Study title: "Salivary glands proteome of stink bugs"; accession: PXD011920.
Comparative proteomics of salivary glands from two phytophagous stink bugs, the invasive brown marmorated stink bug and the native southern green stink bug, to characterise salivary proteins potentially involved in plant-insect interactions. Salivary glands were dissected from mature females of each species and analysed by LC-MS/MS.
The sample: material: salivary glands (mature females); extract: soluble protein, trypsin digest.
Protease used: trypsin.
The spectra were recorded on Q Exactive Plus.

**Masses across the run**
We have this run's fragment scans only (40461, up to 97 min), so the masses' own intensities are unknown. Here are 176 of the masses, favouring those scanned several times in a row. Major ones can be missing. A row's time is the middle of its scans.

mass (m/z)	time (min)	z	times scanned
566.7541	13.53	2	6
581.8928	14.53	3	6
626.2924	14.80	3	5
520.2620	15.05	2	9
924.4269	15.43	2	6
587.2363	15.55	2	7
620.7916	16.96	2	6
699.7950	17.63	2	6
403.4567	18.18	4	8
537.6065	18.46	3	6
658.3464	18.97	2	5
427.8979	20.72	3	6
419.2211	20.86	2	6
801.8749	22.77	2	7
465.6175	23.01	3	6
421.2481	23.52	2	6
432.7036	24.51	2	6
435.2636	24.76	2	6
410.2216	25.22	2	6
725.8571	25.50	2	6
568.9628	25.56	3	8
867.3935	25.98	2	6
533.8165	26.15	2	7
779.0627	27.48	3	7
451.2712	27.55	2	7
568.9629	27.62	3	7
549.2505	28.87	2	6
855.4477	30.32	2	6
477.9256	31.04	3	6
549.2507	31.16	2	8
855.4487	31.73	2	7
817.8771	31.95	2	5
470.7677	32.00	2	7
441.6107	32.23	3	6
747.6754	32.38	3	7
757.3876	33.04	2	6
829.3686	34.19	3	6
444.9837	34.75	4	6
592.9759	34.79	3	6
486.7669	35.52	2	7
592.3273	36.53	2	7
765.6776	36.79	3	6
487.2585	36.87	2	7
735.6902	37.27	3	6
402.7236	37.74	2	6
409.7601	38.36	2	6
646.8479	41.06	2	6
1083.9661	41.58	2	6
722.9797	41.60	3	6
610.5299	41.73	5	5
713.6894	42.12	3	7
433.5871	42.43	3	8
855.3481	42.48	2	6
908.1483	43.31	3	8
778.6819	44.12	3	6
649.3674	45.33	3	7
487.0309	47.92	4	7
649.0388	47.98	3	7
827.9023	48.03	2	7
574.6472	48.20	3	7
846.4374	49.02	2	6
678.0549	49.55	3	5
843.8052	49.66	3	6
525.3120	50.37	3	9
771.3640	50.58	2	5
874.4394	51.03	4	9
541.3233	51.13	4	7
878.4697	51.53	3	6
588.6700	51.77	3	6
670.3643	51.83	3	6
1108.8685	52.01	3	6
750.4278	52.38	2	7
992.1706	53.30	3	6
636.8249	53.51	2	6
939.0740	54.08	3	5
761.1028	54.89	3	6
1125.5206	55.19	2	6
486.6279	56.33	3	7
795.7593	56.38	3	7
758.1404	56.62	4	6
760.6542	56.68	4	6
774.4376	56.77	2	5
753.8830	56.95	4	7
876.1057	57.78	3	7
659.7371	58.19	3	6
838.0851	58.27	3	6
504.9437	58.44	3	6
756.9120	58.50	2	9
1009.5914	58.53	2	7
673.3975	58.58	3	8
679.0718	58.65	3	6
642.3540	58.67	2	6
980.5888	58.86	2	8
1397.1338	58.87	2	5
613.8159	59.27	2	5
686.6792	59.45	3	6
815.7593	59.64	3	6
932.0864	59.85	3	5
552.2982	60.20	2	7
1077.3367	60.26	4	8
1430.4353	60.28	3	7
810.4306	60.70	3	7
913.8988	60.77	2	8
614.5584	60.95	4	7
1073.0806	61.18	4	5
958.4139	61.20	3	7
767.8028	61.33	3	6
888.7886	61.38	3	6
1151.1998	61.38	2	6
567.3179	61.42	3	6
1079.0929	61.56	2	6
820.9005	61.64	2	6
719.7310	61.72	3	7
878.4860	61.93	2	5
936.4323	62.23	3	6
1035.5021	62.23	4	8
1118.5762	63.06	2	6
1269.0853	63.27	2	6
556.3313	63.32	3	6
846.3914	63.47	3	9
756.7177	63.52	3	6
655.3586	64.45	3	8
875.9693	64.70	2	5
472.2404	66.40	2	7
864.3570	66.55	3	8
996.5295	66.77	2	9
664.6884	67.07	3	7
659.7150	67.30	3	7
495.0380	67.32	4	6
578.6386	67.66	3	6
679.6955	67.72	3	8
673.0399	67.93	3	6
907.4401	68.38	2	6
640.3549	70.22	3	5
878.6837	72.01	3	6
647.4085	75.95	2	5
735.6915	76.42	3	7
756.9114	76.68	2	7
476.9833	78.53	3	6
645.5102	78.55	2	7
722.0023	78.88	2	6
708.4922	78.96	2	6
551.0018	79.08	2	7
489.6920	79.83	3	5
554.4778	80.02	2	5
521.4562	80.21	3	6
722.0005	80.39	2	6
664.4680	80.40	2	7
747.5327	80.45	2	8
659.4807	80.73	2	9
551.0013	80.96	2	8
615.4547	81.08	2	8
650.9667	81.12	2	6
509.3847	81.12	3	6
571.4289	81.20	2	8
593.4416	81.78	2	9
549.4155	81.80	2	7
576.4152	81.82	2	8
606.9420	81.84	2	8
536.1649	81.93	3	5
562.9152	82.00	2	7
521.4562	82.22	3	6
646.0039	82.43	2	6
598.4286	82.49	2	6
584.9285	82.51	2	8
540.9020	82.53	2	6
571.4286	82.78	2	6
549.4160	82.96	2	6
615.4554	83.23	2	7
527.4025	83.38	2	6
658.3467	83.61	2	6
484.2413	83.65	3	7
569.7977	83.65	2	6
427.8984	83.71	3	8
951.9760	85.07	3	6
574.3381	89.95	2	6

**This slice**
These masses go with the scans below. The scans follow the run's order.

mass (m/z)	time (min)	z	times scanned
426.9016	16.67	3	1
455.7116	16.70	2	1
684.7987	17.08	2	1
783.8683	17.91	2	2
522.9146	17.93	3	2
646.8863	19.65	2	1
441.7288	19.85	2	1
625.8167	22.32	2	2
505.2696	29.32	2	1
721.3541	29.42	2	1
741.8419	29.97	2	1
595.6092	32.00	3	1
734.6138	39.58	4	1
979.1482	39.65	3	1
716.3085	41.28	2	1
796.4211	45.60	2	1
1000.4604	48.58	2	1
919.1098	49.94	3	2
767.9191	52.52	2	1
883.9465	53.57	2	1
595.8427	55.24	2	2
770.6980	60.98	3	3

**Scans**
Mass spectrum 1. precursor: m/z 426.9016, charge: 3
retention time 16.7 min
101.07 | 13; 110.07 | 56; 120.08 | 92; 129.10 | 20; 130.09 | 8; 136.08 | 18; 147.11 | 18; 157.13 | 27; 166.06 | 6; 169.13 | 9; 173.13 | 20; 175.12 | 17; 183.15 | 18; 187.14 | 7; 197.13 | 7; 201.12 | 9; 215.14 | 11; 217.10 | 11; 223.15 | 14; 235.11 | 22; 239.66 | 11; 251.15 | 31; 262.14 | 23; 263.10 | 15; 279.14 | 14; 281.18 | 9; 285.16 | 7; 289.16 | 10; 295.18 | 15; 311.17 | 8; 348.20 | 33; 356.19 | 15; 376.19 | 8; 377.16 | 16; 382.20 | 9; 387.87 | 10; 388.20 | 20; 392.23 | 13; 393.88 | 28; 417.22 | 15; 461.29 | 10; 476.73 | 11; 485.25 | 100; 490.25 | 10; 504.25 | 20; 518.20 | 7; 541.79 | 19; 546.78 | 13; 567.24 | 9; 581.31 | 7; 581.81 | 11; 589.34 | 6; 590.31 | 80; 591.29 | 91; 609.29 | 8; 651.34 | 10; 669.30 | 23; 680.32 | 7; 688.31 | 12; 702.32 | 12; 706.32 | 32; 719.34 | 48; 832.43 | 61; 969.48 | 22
Peak annotations:
Imm-Q: 101.07
Imm-H: 110.07
a2: 169.13
y1: 175.12
b2: 197.13
internal IH-CO: 223.15
internal IH: 251.15
y2: 289.16
internal PIH: 348.20
y10+++: 393.88
y3: 417.22
internal PIHL: 461.29
y8-NH3++: 476.73
y8++: 485.25
y4: 504.25
y9++: 541.79
y10-H2O++: 581.31
y10-NH3++: 581.81
internal PIHLQ: 589.34
y10++: 590.31
y5: 591.29
y6-NH3: 702.32
y6: 719.34
y7: 832.43
y8: 969.48
Proposed peptides:
  VPIHLQSSQNR	firm, 99%

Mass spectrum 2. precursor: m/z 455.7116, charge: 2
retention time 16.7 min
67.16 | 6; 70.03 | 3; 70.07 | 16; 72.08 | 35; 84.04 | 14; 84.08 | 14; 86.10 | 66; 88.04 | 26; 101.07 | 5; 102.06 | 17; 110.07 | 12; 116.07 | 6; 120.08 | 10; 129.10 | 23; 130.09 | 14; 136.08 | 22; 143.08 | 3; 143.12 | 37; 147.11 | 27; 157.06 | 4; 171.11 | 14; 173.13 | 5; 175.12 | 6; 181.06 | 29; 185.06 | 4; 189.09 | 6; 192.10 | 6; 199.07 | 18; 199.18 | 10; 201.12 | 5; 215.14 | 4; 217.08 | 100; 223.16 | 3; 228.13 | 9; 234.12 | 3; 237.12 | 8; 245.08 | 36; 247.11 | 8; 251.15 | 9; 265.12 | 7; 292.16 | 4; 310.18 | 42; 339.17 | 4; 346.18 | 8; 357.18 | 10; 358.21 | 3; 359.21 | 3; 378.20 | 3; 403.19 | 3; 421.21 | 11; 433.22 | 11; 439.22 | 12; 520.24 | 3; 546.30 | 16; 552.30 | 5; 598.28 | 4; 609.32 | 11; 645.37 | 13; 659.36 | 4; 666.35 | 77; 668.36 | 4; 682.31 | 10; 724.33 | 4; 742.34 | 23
Peak annotations:
Imm-E-H2O: 84.04
Imm-K-NH3: 84.08
Imm-L/I: 86.10
a1: 88.04
Imm-E: 102.06
y1-H2O: 129.10
y1-NH3: 130.09
Imm-Y: 136.08
internal GL-CO: 143.12
y1: 147.11
internal GL: 171.11
a2: 217.08
internal GGL: 228.13
b2: 245.08
y2-H2O: 292.16
y2: 310.18
internal EGGL: 357.18
y3-H2O: 421.21
y3: 439.22
y4: 552.30
y5: 609.32
y6: 666.35
Proposed peptides:
  DEGGLEYK	firm, 99%

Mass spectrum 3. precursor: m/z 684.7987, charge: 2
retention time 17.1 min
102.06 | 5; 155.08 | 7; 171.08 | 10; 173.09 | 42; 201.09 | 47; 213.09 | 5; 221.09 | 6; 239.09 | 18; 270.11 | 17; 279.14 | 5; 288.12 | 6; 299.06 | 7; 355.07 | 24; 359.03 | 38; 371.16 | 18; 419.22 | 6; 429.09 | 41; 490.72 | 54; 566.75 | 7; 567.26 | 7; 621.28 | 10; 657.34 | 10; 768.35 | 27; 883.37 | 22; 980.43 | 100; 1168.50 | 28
Peak annotations:
Imm-E: 102.06
a2: 173.09
b2: 201.09
internal PD: 213.09
b3-H2O: 270.11
b3: 288.12
b4-H2O: 371.16
y4: 419.22
y9++: 490.72
y6: 621.28
y7: 768.35
y8: 883.37
y9: 980.43
y11: 1168.50
Proposed peptides:
  AESTPDFSDSQGK	firm, 99%

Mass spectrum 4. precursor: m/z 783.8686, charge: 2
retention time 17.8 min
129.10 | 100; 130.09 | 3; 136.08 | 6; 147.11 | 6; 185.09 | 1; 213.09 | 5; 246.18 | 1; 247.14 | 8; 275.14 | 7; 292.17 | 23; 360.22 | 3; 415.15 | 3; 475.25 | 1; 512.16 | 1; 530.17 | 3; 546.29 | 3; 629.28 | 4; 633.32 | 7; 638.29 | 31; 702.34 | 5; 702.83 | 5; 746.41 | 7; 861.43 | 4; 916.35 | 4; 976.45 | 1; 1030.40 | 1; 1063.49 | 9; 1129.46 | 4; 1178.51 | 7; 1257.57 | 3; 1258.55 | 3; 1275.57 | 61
Peak annotations:
y1-H2O: 129.10
y1-NH3: 130.09
Imm-Y: 136.08
y1: 147.11
internal PD-CO: 185.09
internal PD: 213.09
y2: 246.18
b2-NH3: 275.14
b2: 292.17
y3: 360.22
internal PDSD: 415.15
y4: 475.25
internal PDSDD: 530.17
y5: 546.29
y12-H2O++: 629.28
y6: 633.32
y12++: 638.29
y13++: 702.34
y7: 746.41
y8: 861.43
y9: 976.45
y10: 1063.49
y11: 1178.51
y12-H2O: 1257.57
y12-NH3: 1258.55
y12: 1275.57
Proposed peptides:
  YKPDSDDLSADNVK	firm, 99%

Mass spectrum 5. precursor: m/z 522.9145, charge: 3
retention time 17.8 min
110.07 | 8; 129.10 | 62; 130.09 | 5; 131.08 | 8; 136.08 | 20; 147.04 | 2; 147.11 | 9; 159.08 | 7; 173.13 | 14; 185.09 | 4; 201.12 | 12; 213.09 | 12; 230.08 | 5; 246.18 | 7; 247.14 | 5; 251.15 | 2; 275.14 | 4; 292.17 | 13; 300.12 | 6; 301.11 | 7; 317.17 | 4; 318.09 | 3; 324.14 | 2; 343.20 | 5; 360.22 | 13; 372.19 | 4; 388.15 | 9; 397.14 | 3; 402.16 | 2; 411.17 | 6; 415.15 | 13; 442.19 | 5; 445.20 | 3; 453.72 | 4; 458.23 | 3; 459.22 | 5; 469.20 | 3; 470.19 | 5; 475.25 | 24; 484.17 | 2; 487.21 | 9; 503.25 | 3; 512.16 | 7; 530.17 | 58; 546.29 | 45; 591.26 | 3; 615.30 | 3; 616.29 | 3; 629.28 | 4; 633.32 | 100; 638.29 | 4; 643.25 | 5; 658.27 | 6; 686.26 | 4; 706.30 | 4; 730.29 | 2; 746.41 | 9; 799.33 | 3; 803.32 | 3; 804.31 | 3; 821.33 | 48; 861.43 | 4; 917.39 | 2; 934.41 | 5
The same neutral mass as scan 4, at another charge and at about the same time. Shared peaks include scan 4's y2, y3, y4, y5, y6, y7, y8 and y12++.
Peak annotations:
y1-H2O: 129.10
y1-NH3: 130.09
internal SA-CO: 131.08
Imm-Y: 136.08
y1: 147.11
internal SA: 159.08
internal LS-CO: 173.13
internal PD-CO: 185.09
internal LS: 201.12
internal PD: 213.09
internal DN: 230.08
y2: 246.18
b2-NH3: 275.14
b2: 292.17
internal PDS: 300.12
internal ADN: 301.11
y6++: 317.17
internal DSD: 318.09
y3-NH3: 343.20
y3: 360.22
b3-NH3: 372.19
internal SADN: 388.15
b7-H2O++: 402.16
b7++: 411.17
internal PDSD: 415.15
y4-NH3: 458.23
y4: 475.25
b4-NH3: 487.21
internal PDSDD: 530.17
y5: 546.29
y6-H2O: 615.30
y6-NH3: 616.29
y12-H2O++: 629.28
y6: 633.32
y12++: 638.29
internal PDSDDL: 643.25
b6: 706.30
y7: 746.41
b7-H2O: 803.32
b7: 821.33
y8: 861.43
b8-NH3: 917.39
b8: 934.41
Proposed peptides:
  YKPDSDDLSADNVK	firm, 99%

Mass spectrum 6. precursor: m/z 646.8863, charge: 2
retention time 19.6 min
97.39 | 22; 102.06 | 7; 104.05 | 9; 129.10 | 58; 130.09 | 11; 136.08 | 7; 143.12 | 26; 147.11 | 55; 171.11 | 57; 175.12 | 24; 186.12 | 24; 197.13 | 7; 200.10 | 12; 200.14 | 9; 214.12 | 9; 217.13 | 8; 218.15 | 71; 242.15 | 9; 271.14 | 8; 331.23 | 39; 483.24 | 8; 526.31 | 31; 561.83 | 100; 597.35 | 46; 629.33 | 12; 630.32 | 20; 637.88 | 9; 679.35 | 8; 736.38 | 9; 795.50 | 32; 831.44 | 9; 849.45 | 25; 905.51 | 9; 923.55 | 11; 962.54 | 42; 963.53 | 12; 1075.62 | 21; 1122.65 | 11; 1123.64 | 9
Peak annotations:
y1-H2O: 129.10
y1-NH3: 130.09
a2: 143.12
y1: 147.11
b2: 171.11
internal AQ: 200.10
y2-H2O: 200.14
y2: 218.15
b3: 242.15
internal AAGA: 271.14
y3: 331.23
y10++: 526.31
y11++: 561.83
y12++: 597.35
precursor-H2O++: 637.88
b8: 736.38
y7: 795.50
b9-H2O: 831.44
b9: 849.45
b10: 962.54
b11: 1075.62
y11: 1122.65
Proposed peptides:
  VAAGAQHTIIIAK	firm, 99%

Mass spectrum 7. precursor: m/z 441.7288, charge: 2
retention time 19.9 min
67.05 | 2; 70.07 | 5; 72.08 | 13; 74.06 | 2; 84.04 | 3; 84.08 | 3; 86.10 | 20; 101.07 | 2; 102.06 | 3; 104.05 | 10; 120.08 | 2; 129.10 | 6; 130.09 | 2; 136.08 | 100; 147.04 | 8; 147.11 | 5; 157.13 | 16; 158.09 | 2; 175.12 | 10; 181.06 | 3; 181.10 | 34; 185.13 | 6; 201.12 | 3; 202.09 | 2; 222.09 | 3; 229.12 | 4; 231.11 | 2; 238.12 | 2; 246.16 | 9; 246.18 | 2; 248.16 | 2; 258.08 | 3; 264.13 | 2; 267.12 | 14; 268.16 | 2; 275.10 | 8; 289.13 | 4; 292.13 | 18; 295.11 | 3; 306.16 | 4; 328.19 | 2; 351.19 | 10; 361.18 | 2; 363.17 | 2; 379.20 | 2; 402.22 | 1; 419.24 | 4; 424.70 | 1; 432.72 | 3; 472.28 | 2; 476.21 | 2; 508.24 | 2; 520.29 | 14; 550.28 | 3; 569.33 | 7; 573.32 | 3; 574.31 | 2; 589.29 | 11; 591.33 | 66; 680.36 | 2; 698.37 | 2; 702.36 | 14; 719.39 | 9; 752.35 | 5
Peak annotations:
Imm-T: 74.06
Imm-Q-NH3: 84.04
Imm-L/I: 86.10
Imm-Q: 101.07
Imm-M: 104.05
Imm-Y: 136.08
y1-NH3: 158.09
y1: 175.12
a2: 264.13
b2-NH3: 275.10
y2-NH3: 289.13
b2: 292.13
y2: 306.16
y6-H2O++: 351.19
b3: 363.17
y3-NH3: 402.22
y3: 419.24
y4: 520.29
y5-H2O: 573.32
y5: 591.33
y6-NH3: 702.36
y6: 719.39
Proposed peptides:
  YQATIMR	tentative, 50%
  YQATLMR	tentative, 50%
Leucine and isoleucine cannot be told apart here.

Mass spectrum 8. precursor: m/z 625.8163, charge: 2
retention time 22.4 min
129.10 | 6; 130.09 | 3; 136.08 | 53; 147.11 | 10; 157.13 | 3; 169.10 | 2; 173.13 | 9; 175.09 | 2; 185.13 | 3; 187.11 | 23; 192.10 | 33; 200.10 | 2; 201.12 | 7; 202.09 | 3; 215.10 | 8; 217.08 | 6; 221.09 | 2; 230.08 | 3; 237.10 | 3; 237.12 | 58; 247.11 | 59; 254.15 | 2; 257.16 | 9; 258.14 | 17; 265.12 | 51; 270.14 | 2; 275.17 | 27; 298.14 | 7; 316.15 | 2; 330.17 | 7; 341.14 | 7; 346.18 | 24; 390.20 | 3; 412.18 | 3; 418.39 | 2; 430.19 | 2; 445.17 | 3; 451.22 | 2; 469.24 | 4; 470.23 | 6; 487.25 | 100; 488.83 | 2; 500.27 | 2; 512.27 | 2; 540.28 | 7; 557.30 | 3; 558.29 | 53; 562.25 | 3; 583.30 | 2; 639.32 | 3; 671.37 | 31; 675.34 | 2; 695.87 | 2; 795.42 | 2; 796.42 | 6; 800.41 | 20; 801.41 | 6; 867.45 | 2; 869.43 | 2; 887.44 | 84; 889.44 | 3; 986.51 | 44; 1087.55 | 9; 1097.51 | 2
Peak annotations:
y1-H2O: 129.10
y1-NH3: 130.09
Imm-Y: 136.08
y1: 147.11
internal IA-CO: 157.13
internal AP: 169.10
internal TV-CO: 173.13
internal IA: 185.13
internal VS: 187.11
internal TV: 201.12
internal SE: 217.08
a2: 237.12
b2-H2O: 247.11
y2-H2O: 257.16
y2-NH3: 258.14
b2: 265.12
y2: 275.17
internal VSE-H2O: 298.14
internal VSE: 316.15
internal SEI: 330.17
internal PDQ: 341.14
b3-H2O: 346.18
y3: 390.20
internal APDQ: 412.18
b4: 451.22
y4-H2O: 469.24
y4-NH3: 470.23
y4: 487.25
y5-H2O: 540.28
y5: 558.29
b5-H2O: 562.25
y6: 671.37
y7: 800.41
y8-H2O: 869.43
y8: 887.44
y9: 986.51
y10: 1087.55
Proposed peptides:
  YTVSEIAPDQK	firm, 99%

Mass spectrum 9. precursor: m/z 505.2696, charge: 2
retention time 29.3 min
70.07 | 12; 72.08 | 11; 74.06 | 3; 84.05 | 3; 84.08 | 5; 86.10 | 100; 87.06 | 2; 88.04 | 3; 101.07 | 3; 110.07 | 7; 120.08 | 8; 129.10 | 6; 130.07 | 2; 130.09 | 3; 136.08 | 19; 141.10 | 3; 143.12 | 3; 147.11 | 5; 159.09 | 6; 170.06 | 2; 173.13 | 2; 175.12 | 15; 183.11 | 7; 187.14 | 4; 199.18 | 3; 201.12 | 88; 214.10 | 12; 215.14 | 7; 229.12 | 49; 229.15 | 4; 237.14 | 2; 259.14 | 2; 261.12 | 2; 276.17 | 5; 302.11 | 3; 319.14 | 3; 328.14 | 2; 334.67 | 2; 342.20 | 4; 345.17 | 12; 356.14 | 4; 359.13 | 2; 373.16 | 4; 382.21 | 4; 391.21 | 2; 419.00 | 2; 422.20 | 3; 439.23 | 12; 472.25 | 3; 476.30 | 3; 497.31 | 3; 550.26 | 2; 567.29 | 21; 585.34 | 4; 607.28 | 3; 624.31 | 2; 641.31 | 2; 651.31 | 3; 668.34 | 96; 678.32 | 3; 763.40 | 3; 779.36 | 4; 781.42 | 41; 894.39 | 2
Peak annotations:
Imm-T: 74.06
Imm-Q-NH3: 84.05
Imm-L/I: 86.10
a1: 88.04
Imm-Q: 101.07
Imm-Y: 136.08
y1: 175.12
internal IT-CO: 187.14
a2: 201.12
internal IT: 215.14
b2: 229.12
y2-NH3: 259.14
y2: 276.17
y5++: 334.67
b3: 342.20
y6-H2O++: 382.21
y6++: 391.21
y3-NH3: 422.20
y3: 439.23
y4-NH3: 550.26
y4: 567.29
y5-NH3: 651.31
y5: 668.34
y6-H2O: 763.40
y6: 781.42
Proposed peptides:
  DLITQYTR	firm, 99%

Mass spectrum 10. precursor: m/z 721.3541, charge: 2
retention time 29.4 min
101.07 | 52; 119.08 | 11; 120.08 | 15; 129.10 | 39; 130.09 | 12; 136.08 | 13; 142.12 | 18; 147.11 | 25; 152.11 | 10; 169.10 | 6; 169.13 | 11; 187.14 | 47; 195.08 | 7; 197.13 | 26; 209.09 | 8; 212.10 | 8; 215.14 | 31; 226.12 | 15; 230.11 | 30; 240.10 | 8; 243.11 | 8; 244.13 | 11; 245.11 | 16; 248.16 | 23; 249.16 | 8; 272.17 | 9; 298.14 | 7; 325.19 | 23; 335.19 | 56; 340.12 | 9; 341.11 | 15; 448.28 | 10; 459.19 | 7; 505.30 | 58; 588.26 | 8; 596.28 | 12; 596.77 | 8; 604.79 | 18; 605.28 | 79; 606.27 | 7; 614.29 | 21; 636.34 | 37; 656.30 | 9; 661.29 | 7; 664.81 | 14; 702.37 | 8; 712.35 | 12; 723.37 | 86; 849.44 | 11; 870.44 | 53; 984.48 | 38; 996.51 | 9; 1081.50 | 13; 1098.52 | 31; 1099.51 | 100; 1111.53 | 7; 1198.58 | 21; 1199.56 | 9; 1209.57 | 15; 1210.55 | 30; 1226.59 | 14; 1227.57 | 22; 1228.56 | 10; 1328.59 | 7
Peak annotations:
Imm-Q: 101.07
Imm-F: 120.08
y1-H2O: 129.10
y1-NH3: 130.09
y1: 147.11
b2-H2O: 226.12
b2: 244.13
y6: 702.37
precursor-H2O++: 712.35
y7: 849.44
y8: 996.51
y9: 1111.53
y10: 1198.58
Proposed peptides:
  DKSDFFADQLQK	good, 85%
Likely co-fragmented peptide: LTQNNFSMGLSTK (2+), giving b2 215.14, y2 248.16, y3 335.19, y4 448.28, y5 505.30, y6 636.34, y7 723.37, y8 870.44, y9 984.48, y10 1098.52

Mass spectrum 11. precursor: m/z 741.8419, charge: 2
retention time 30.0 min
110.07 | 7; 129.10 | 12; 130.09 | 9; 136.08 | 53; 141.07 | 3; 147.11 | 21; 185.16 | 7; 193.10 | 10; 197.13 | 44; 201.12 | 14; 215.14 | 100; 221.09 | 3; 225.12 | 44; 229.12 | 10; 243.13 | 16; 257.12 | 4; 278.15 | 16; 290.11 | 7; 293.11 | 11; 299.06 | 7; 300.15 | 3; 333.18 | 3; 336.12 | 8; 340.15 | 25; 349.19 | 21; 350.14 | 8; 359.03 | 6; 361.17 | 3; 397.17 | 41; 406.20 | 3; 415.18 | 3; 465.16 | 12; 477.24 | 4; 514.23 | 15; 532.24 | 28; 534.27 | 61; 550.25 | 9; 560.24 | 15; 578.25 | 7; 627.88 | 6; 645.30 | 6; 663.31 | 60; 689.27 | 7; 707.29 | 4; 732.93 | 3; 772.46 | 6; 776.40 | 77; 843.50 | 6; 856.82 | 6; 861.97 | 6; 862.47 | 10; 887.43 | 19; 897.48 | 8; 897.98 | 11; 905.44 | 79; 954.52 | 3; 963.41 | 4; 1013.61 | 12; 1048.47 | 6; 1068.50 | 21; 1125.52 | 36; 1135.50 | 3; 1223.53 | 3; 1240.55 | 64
Peak annotations:
y1-H2O: 129.10
y1-NH3: 130.09
Imm-Y: 136.08
y1: 147.11
internal GY-CO: 193.10
internal LD-CO: 201.12
a2: 215.14
internal GY: 221.09
b2-H2O: 225.12
internal LD: 229.12
b2: 243.13
internal GQA: 257.12
y2: 278.15
internal YE: 293.11
internal LEG: 300.15
internal DGY: 336.12
b3-H2O: 340.15
y3: 349.19
internal GYE: 350.14
b4-H2O: 397.17
internal YEL: 406.20
b4: 415.18
internal DGYE: 465.16
y5: 534.27
a5: 550.25
b5-H2O: 560.24
b5: 578.25
y6-H2O: 645.30
y6: 663.31
b6-H2O: 689.27
b6: 707.29
y7: 776.40
y8-H2O: 887.43
y8: 905.44
y9: 1068.50
y10: 1125.52
y11-NH3: 1223.53
y11: 1240.55
Proposed peptides:
  ELDGYELEGQAMK	firm, 99%

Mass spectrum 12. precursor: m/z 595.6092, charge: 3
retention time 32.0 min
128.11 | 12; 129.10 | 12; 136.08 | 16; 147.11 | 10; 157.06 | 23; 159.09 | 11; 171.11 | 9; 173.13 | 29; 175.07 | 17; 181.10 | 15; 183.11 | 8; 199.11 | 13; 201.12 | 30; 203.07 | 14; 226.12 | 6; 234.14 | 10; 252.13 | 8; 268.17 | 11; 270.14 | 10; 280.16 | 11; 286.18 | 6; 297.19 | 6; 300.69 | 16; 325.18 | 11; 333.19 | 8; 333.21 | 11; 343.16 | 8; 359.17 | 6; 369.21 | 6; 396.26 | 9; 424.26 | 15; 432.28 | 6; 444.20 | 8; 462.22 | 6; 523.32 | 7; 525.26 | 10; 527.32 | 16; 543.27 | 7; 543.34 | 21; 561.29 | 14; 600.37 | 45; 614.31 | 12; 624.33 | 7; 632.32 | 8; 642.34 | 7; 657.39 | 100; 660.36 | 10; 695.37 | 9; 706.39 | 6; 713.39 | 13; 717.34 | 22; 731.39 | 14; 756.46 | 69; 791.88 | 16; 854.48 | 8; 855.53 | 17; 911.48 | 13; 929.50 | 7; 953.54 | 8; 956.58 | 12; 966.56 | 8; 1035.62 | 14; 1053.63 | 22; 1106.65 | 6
Peak annotations:
y1-H2O: 129.10
Imm-Y: 136.08
y1: 147.11
Imm-W: 159.09
a2: 175.07
b2: 203.07
y2: 333.19
y5: 706.39
y12++: 791.88
Proposed peptides:
  SDFDNKEENYPLWK	good, 90%

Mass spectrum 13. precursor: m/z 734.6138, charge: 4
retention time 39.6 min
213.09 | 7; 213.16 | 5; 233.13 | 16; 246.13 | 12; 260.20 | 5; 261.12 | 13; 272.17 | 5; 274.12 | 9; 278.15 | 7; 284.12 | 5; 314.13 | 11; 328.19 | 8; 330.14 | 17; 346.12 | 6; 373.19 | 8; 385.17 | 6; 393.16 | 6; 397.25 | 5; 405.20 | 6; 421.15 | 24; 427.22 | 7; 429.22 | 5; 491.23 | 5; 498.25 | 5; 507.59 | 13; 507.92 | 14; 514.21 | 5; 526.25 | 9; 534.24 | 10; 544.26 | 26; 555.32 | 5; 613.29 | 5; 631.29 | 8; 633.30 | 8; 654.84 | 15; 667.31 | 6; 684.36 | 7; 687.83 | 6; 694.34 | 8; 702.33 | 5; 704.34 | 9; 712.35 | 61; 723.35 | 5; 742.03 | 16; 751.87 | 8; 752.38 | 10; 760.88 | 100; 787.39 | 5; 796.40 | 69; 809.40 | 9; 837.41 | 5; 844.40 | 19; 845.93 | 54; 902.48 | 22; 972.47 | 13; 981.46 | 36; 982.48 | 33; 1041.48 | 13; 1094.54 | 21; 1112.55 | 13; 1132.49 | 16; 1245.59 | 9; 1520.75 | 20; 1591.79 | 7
Peak annotations:
internal DP: 213.09
internal IV: 213.16
internal PY-CO: 233.13
internal C[Carbamidomethyl]I-CO: 246.13
y2: 260.20
internal PY: 261.12
internal C[Carbamidomethyl]I: 274.12
internal DPA: 284.12
internal TDP: 314.13
b3: 328.19
internal ETD: 346.12
internal C[Carbamidomethyl]IV: 373.19
internal TDPA: 385.17
y3: 397.25
internal PYC[Carbamidomethyl]: 421.15
internal PDTI: 427.22
y8++: 491.23
y13+++: 507.59
y13+++ M+1: 507.92
b5-H2O: 526.25
internal PYC[Carbamidomethyl]I: 534.24
b5: 544.26
y5: 555.32
internal PYC[Carbamidomethyl]IV: 633.30
y11++: 654.84
y6: 684.36
b7-H2O: 694.34
internal PAPYC[Carbamidomethyl]I: 702.33
internal PYC[Carbamidomethyl]IVA: 704.34
b7: 712.35
y19+++: 742.03
y13-H2O++: 751.87
y13-H2O++ M+1: 752.38
y13++: 760.88
y14-H2O++: 787.39
y14++: 796.40
b8: 809.40
y15-NH3++: 837.41
y7: 844.40
y15++: 845.93
y16++: 902.48
b9: 972.47
y8: 981.46
y17++: 982.48
y9: 1094.54
y19++: 1112.55
b10: 1132.49
b11: 1245.59
y13: 1520.75
y14: 1591.79
Proposed peptides:
  VVETDPAPYC[Carbamidomethyl]IVAPDTIIHC[Carbamidomethyl]EGTHIK	firm, 99%

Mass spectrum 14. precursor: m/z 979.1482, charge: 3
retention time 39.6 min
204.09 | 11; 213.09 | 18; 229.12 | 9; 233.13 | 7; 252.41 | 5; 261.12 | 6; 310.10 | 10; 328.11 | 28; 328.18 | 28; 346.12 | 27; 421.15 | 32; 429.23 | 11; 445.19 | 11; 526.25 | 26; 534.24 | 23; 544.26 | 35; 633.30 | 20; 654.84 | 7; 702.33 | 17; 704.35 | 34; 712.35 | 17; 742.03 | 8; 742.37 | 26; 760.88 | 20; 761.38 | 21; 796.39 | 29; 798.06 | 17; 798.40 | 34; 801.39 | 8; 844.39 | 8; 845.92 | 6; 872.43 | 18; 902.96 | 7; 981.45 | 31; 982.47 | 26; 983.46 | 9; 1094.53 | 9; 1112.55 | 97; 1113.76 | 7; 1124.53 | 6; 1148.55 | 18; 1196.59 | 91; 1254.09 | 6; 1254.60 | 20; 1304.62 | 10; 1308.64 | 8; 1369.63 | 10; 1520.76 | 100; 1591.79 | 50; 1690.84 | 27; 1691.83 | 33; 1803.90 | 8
Same neutral mass as scan 13, at another charge and at about the same time. Shared peaks include that scan's y11++, y13, y13++, y14, y14++, y15++, y17++ and y19++.
Peak annotations:
internal DP: 213.09
internal VE: 229.12
internal PY: 261.12
internal ETD-H2O: 328.11
b3: 328.18
internal ETD: 346.12
b4: 429.23
internal VETD: 445.19
b5-H2O: 526.25
internal PYC[Carbamidomethyl]I: 534.24
b5: 544.26
internal PYC[Carbamidomethyl]IV: 633.30
y11++: 654.84
internal PAPYC[Carbamidomethyl]I: 702.33
b7: 712.35
y13++: 760.88
y13++ M+1: 761.38
y14++: 796.39
y7: 844.39
y15++: 845.92
y8: 981.45
y17++: 982.47
y9: 1094.53
y19++: 1112.55
y21++: 1196.59
y22++: 1254.09
y23++: 1304.62
y11: 1308.64
y13: 1520.76
y14: 1591.79
y15: 1690.84
y15 M+1: 1691.83
y16: 1803.90
Proposed peptides:
  VVETDPAPYC[Carbamidomethyl]IVAPDTIIHC[Carbamidomethyl]EGTHIK	good, 90%

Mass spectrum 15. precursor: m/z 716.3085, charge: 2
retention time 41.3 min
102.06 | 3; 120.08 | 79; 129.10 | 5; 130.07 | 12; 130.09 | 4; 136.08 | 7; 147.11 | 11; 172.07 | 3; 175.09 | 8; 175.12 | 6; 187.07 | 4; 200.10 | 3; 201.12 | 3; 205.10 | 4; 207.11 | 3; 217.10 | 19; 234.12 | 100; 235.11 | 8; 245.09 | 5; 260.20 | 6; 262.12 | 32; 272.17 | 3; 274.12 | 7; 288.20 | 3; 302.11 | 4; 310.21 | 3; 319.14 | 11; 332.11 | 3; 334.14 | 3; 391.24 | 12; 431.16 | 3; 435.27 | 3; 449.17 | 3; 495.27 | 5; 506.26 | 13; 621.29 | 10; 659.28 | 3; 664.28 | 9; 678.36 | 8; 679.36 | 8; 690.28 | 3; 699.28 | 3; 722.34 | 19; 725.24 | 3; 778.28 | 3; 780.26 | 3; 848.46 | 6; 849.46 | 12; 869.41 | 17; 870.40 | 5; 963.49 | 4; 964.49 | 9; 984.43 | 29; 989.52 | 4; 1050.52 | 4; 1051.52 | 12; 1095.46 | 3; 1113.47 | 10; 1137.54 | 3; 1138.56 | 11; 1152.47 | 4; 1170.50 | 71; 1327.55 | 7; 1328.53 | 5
Peak annotations:
Imm-E: 102.06
Imm-F: 120.08
y1-H2O: 129.10
y1-NH3: 130.09
y1: 147.11
internal GE: 187.07
internal FG: 205.10
a2: 234.12
b2-NH3: 245.09
y2: 260.20
b2: 262.12
b3-NH3: 302.11
b3: 319.14
internal TDD: 332.11
internal FGE: 334.14
y3: 391.24
b4-NH3: 431.16
y4: 506.26
y5: 621.29
y11++: 659.28
y6: 722.34
y7: 869.41
y8: 984.43
y9-H2O: 1095.46
y9: 1113.47
y10: 1170.50
Proposed peptides:
  NFGEDFTDDMLK	firm, 99%

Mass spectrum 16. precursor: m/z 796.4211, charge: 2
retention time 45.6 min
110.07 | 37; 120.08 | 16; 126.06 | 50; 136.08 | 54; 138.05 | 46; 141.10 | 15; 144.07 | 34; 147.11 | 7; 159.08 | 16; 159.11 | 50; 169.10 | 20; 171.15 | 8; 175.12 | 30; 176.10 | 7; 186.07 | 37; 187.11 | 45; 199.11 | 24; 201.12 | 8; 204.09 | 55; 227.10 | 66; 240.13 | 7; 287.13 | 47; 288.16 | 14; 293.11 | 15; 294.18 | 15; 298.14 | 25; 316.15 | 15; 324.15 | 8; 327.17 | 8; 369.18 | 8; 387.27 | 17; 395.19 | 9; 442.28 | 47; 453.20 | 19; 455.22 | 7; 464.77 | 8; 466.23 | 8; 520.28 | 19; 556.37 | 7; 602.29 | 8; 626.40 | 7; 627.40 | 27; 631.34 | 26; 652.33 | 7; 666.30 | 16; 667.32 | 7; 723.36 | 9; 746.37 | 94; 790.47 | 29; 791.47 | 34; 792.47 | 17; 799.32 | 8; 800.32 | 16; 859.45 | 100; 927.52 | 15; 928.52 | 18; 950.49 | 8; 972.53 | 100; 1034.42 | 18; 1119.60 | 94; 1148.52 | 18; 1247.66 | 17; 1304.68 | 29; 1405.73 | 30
Peak annotations:
Imm-F: 120.08
internal TG: 159.08
a2: 159.11
b2-H2O: 169.10
y1: 175.12
b2: 187.11
internal VT: 201.12
internal TGQ: 287.13
b3: 288.16
b4-H2O: 327.17
y3: 387.27
b5-H2O: 455.22
b6-H2O: 602.29
y5: 631.34
y6: 746.37
y7: 859.45
y8: 972.53
y9: 1119.60
y10: 1247.66
y11: 1304.68
y12: 1405.73
Proposed peptides:
  SVTGQFLIDEDVLR	firm, 99%

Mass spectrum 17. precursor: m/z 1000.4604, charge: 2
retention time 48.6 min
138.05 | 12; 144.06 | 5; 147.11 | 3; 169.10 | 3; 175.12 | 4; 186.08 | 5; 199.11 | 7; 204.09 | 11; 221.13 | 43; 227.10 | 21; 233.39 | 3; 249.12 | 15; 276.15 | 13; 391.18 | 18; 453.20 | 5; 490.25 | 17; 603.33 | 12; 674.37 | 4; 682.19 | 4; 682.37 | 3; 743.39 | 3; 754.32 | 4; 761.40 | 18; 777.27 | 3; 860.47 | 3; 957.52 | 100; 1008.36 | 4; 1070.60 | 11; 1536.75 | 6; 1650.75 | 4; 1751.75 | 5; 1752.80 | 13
Peak annotations: no assignments
Proposed peptides: unidentified

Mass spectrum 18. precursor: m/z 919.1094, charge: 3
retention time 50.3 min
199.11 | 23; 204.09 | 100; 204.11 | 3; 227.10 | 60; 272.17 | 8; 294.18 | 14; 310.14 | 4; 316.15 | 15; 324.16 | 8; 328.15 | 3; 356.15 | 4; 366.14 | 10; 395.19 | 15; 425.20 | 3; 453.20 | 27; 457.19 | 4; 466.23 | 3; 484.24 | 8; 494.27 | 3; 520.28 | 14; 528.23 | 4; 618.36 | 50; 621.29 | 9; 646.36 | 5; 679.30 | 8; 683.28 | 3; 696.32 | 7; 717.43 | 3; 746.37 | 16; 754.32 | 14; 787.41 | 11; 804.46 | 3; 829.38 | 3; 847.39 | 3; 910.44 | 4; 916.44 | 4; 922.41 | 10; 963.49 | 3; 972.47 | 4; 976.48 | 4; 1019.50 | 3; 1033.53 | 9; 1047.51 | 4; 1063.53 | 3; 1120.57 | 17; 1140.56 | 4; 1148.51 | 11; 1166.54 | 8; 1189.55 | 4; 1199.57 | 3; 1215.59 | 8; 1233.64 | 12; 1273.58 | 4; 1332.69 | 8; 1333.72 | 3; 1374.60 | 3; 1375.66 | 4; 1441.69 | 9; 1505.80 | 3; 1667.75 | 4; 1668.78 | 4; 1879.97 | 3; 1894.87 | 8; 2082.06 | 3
Peak annotations: no assignments
Proposed peptides: no reliable match

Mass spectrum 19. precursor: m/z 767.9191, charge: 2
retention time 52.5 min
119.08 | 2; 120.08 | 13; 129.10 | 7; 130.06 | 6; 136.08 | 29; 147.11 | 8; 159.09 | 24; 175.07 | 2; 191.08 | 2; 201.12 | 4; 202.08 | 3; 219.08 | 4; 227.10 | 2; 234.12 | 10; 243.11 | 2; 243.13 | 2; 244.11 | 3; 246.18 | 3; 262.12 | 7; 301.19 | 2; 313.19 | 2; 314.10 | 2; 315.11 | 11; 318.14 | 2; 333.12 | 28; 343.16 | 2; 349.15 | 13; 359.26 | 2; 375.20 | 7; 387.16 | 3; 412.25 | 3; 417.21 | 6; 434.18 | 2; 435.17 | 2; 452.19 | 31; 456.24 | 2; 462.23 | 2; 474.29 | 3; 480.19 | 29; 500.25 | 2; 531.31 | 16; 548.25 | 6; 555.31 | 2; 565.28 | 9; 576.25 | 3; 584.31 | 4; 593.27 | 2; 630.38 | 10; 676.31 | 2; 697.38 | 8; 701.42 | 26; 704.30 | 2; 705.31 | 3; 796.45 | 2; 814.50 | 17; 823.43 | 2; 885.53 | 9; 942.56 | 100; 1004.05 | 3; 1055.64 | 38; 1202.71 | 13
Peak annotations:
Imm-F: 120.08
y1-H2O: 129.10
y1: 147.11
a2: 191.08
internal SN: 202.08
b2: 219.08
internal NF-CO: 234.12
y2: 246.18
internal NF: 262.12
internal GAIA: 313.19
b3-H2O: 315.11
b3: 333.12
internal AVGD: 343.16
internal SNF: 349.15
y3: 359.26
internal NFI: 375.20
a4: 452.19
internal SNFI: 462.23
y4: 474.29
b4: 480.19
y5: 531.31
a5: 565.28
b5-NH3: 576.25
b5: 593.27
y6: 630.38
y7: 701.42
b7-NH3: 704.30
y8: 814.50
y9: 885.53
y10: 942.56
y11: 1055.64
y12: 1202.71
Proposed peptides:
  MSNFIGAIAVGDLVK	firm, 99%

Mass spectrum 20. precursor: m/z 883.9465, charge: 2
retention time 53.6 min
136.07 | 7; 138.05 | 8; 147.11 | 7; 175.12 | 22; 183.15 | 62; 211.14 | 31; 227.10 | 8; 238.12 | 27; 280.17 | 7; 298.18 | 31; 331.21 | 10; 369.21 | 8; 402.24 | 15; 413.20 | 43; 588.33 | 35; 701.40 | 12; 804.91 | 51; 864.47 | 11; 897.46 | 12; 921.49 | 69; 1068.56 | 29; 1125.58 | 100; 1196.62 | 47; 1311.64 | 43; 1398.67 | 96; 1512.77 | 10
Peak annotations:
Imm-Y: 136.07
y1: 175.12
internal PL-CO: 183.15
internal PL: 211.14
b3-H2O: 238.12
internal SPL-H2O: 280.17
internal SPL: 298.18
y3: 331.21
b4: 369.21
y4: 402.24
internal PLSD: 413.20
y5: 588.33
y6: 701.40
y15++: 804.91
y7: 864.47
y8: 921.49
y9: 1068.56
y10: 1125.58
y11: 1196.62
y12: 1311.64
y13: 1398.67
Proposed peptides:
  ASPLSDAGFGYIWAGVR	firm, 99%

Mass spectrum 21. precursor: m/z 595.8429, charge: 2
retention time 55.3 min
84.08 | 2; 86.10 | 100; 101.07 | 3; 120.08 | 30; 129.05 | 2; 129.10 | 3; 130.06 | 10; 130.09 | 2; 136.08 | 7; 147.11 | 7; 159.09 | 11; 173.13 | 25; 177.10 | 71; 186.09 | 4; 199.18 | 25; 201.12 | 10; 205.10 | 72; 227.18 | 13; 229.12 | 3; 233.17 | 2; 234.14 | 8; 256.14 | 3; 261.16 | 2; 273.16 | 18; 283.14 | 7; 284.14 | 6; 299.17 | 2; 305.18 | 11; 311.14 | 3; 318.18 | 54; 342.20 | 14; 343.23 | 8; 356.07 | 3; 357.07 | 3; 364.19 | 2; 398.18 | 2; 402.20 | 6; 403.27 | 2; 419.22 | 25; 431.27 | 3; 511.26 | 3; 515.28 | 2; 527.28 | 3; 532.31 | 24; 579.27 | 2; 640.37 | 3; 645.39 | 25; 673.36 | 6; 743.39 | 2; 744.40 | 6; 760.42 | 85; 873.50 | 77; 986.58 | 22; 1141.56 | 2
Peak annotations:
Imm-K-NH3: 84.08
Imm-L/I: 86.10
Imm-F: 120.08
y1-H2O: 129.10
y1-NH3: 130.09
y1: 147.11
a2: 177.10
internal NA: 186.09
internal LL-CO: 199.18
internal LD-CO: 201.12
b2: 205.10
internal LL: 227.18
internal LD: 229.12
internal FL-CO: 233.17
y2: 234.14
internal FL: 261.16
internal LNA: 299.17
y3: 305.18
b3: 318.18
internal LLD: 342.20
y4-NH3: 402.20
a4: 403.27
y4: 419.22
b4: 431.27
y5-NH3: 515.28
y5: 532.31
y6: 645.39
y7-NH3: 743.39
y7: 760.42
y8: 873.50
y9: 986.58
Proposed peptides:
  GFLLDLLNASK	firm, 99%

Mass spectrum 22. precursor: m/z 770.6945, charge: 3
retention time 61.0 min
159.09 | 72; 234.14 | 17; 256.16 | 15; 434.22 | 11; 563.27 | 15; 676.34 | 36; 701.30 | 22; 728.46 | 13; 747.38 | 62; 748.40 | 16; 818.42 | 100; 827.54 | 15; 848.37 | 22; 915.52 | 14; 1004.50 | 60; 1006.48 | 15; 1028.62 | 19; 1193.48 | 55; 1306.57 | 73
Peak annotations: no assignments
Proposed peptides: not identified

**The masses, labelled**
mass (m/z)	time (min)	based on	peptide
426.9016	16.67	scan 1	VPIHLQSSQNR
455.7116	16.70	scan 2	DEGGLEYK
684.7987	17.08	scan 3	AESTPDFSDSQGK
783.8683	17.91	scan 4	YKPDSDDLSADNVK
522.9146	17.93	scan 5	YKPDSDDLSADNVK
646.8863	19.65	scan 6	VAAGAQHTIIIAK
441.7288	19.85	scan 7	YQATIMR (I or L uncertain)
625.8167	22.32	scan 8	YTVSEIAPDQK
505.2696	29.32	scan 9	DLITQYTR
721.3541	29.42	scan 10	DKSDFFADQLQK
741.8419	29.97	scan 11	ELDGYELEGQAMK
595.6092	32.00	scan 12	SDFDNKEENYPLWK
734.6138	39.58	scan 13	VVETDPAPYC[Carbamidomethyl]IVAPDTIIHC[Carbamidomethyl]EGTHIK
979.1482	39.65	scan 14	VVETDPAPYC[Carbamidomethyl]IVAPDTIIHC[Carbamidomethyl]EGTHIK
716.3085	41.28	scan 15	NFGEDFTDDMLK
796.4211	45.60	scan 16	SVTGQFLIDEDVLR
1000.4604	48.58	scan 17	no label
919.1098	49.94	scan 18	no label
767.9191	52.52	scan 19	MSNFIGAIAVGDLVK
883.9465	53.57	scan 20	ASPLSDAGFGYIWAGVR
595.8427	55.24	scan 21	GFLLDLLNASK
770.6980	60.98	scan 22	no label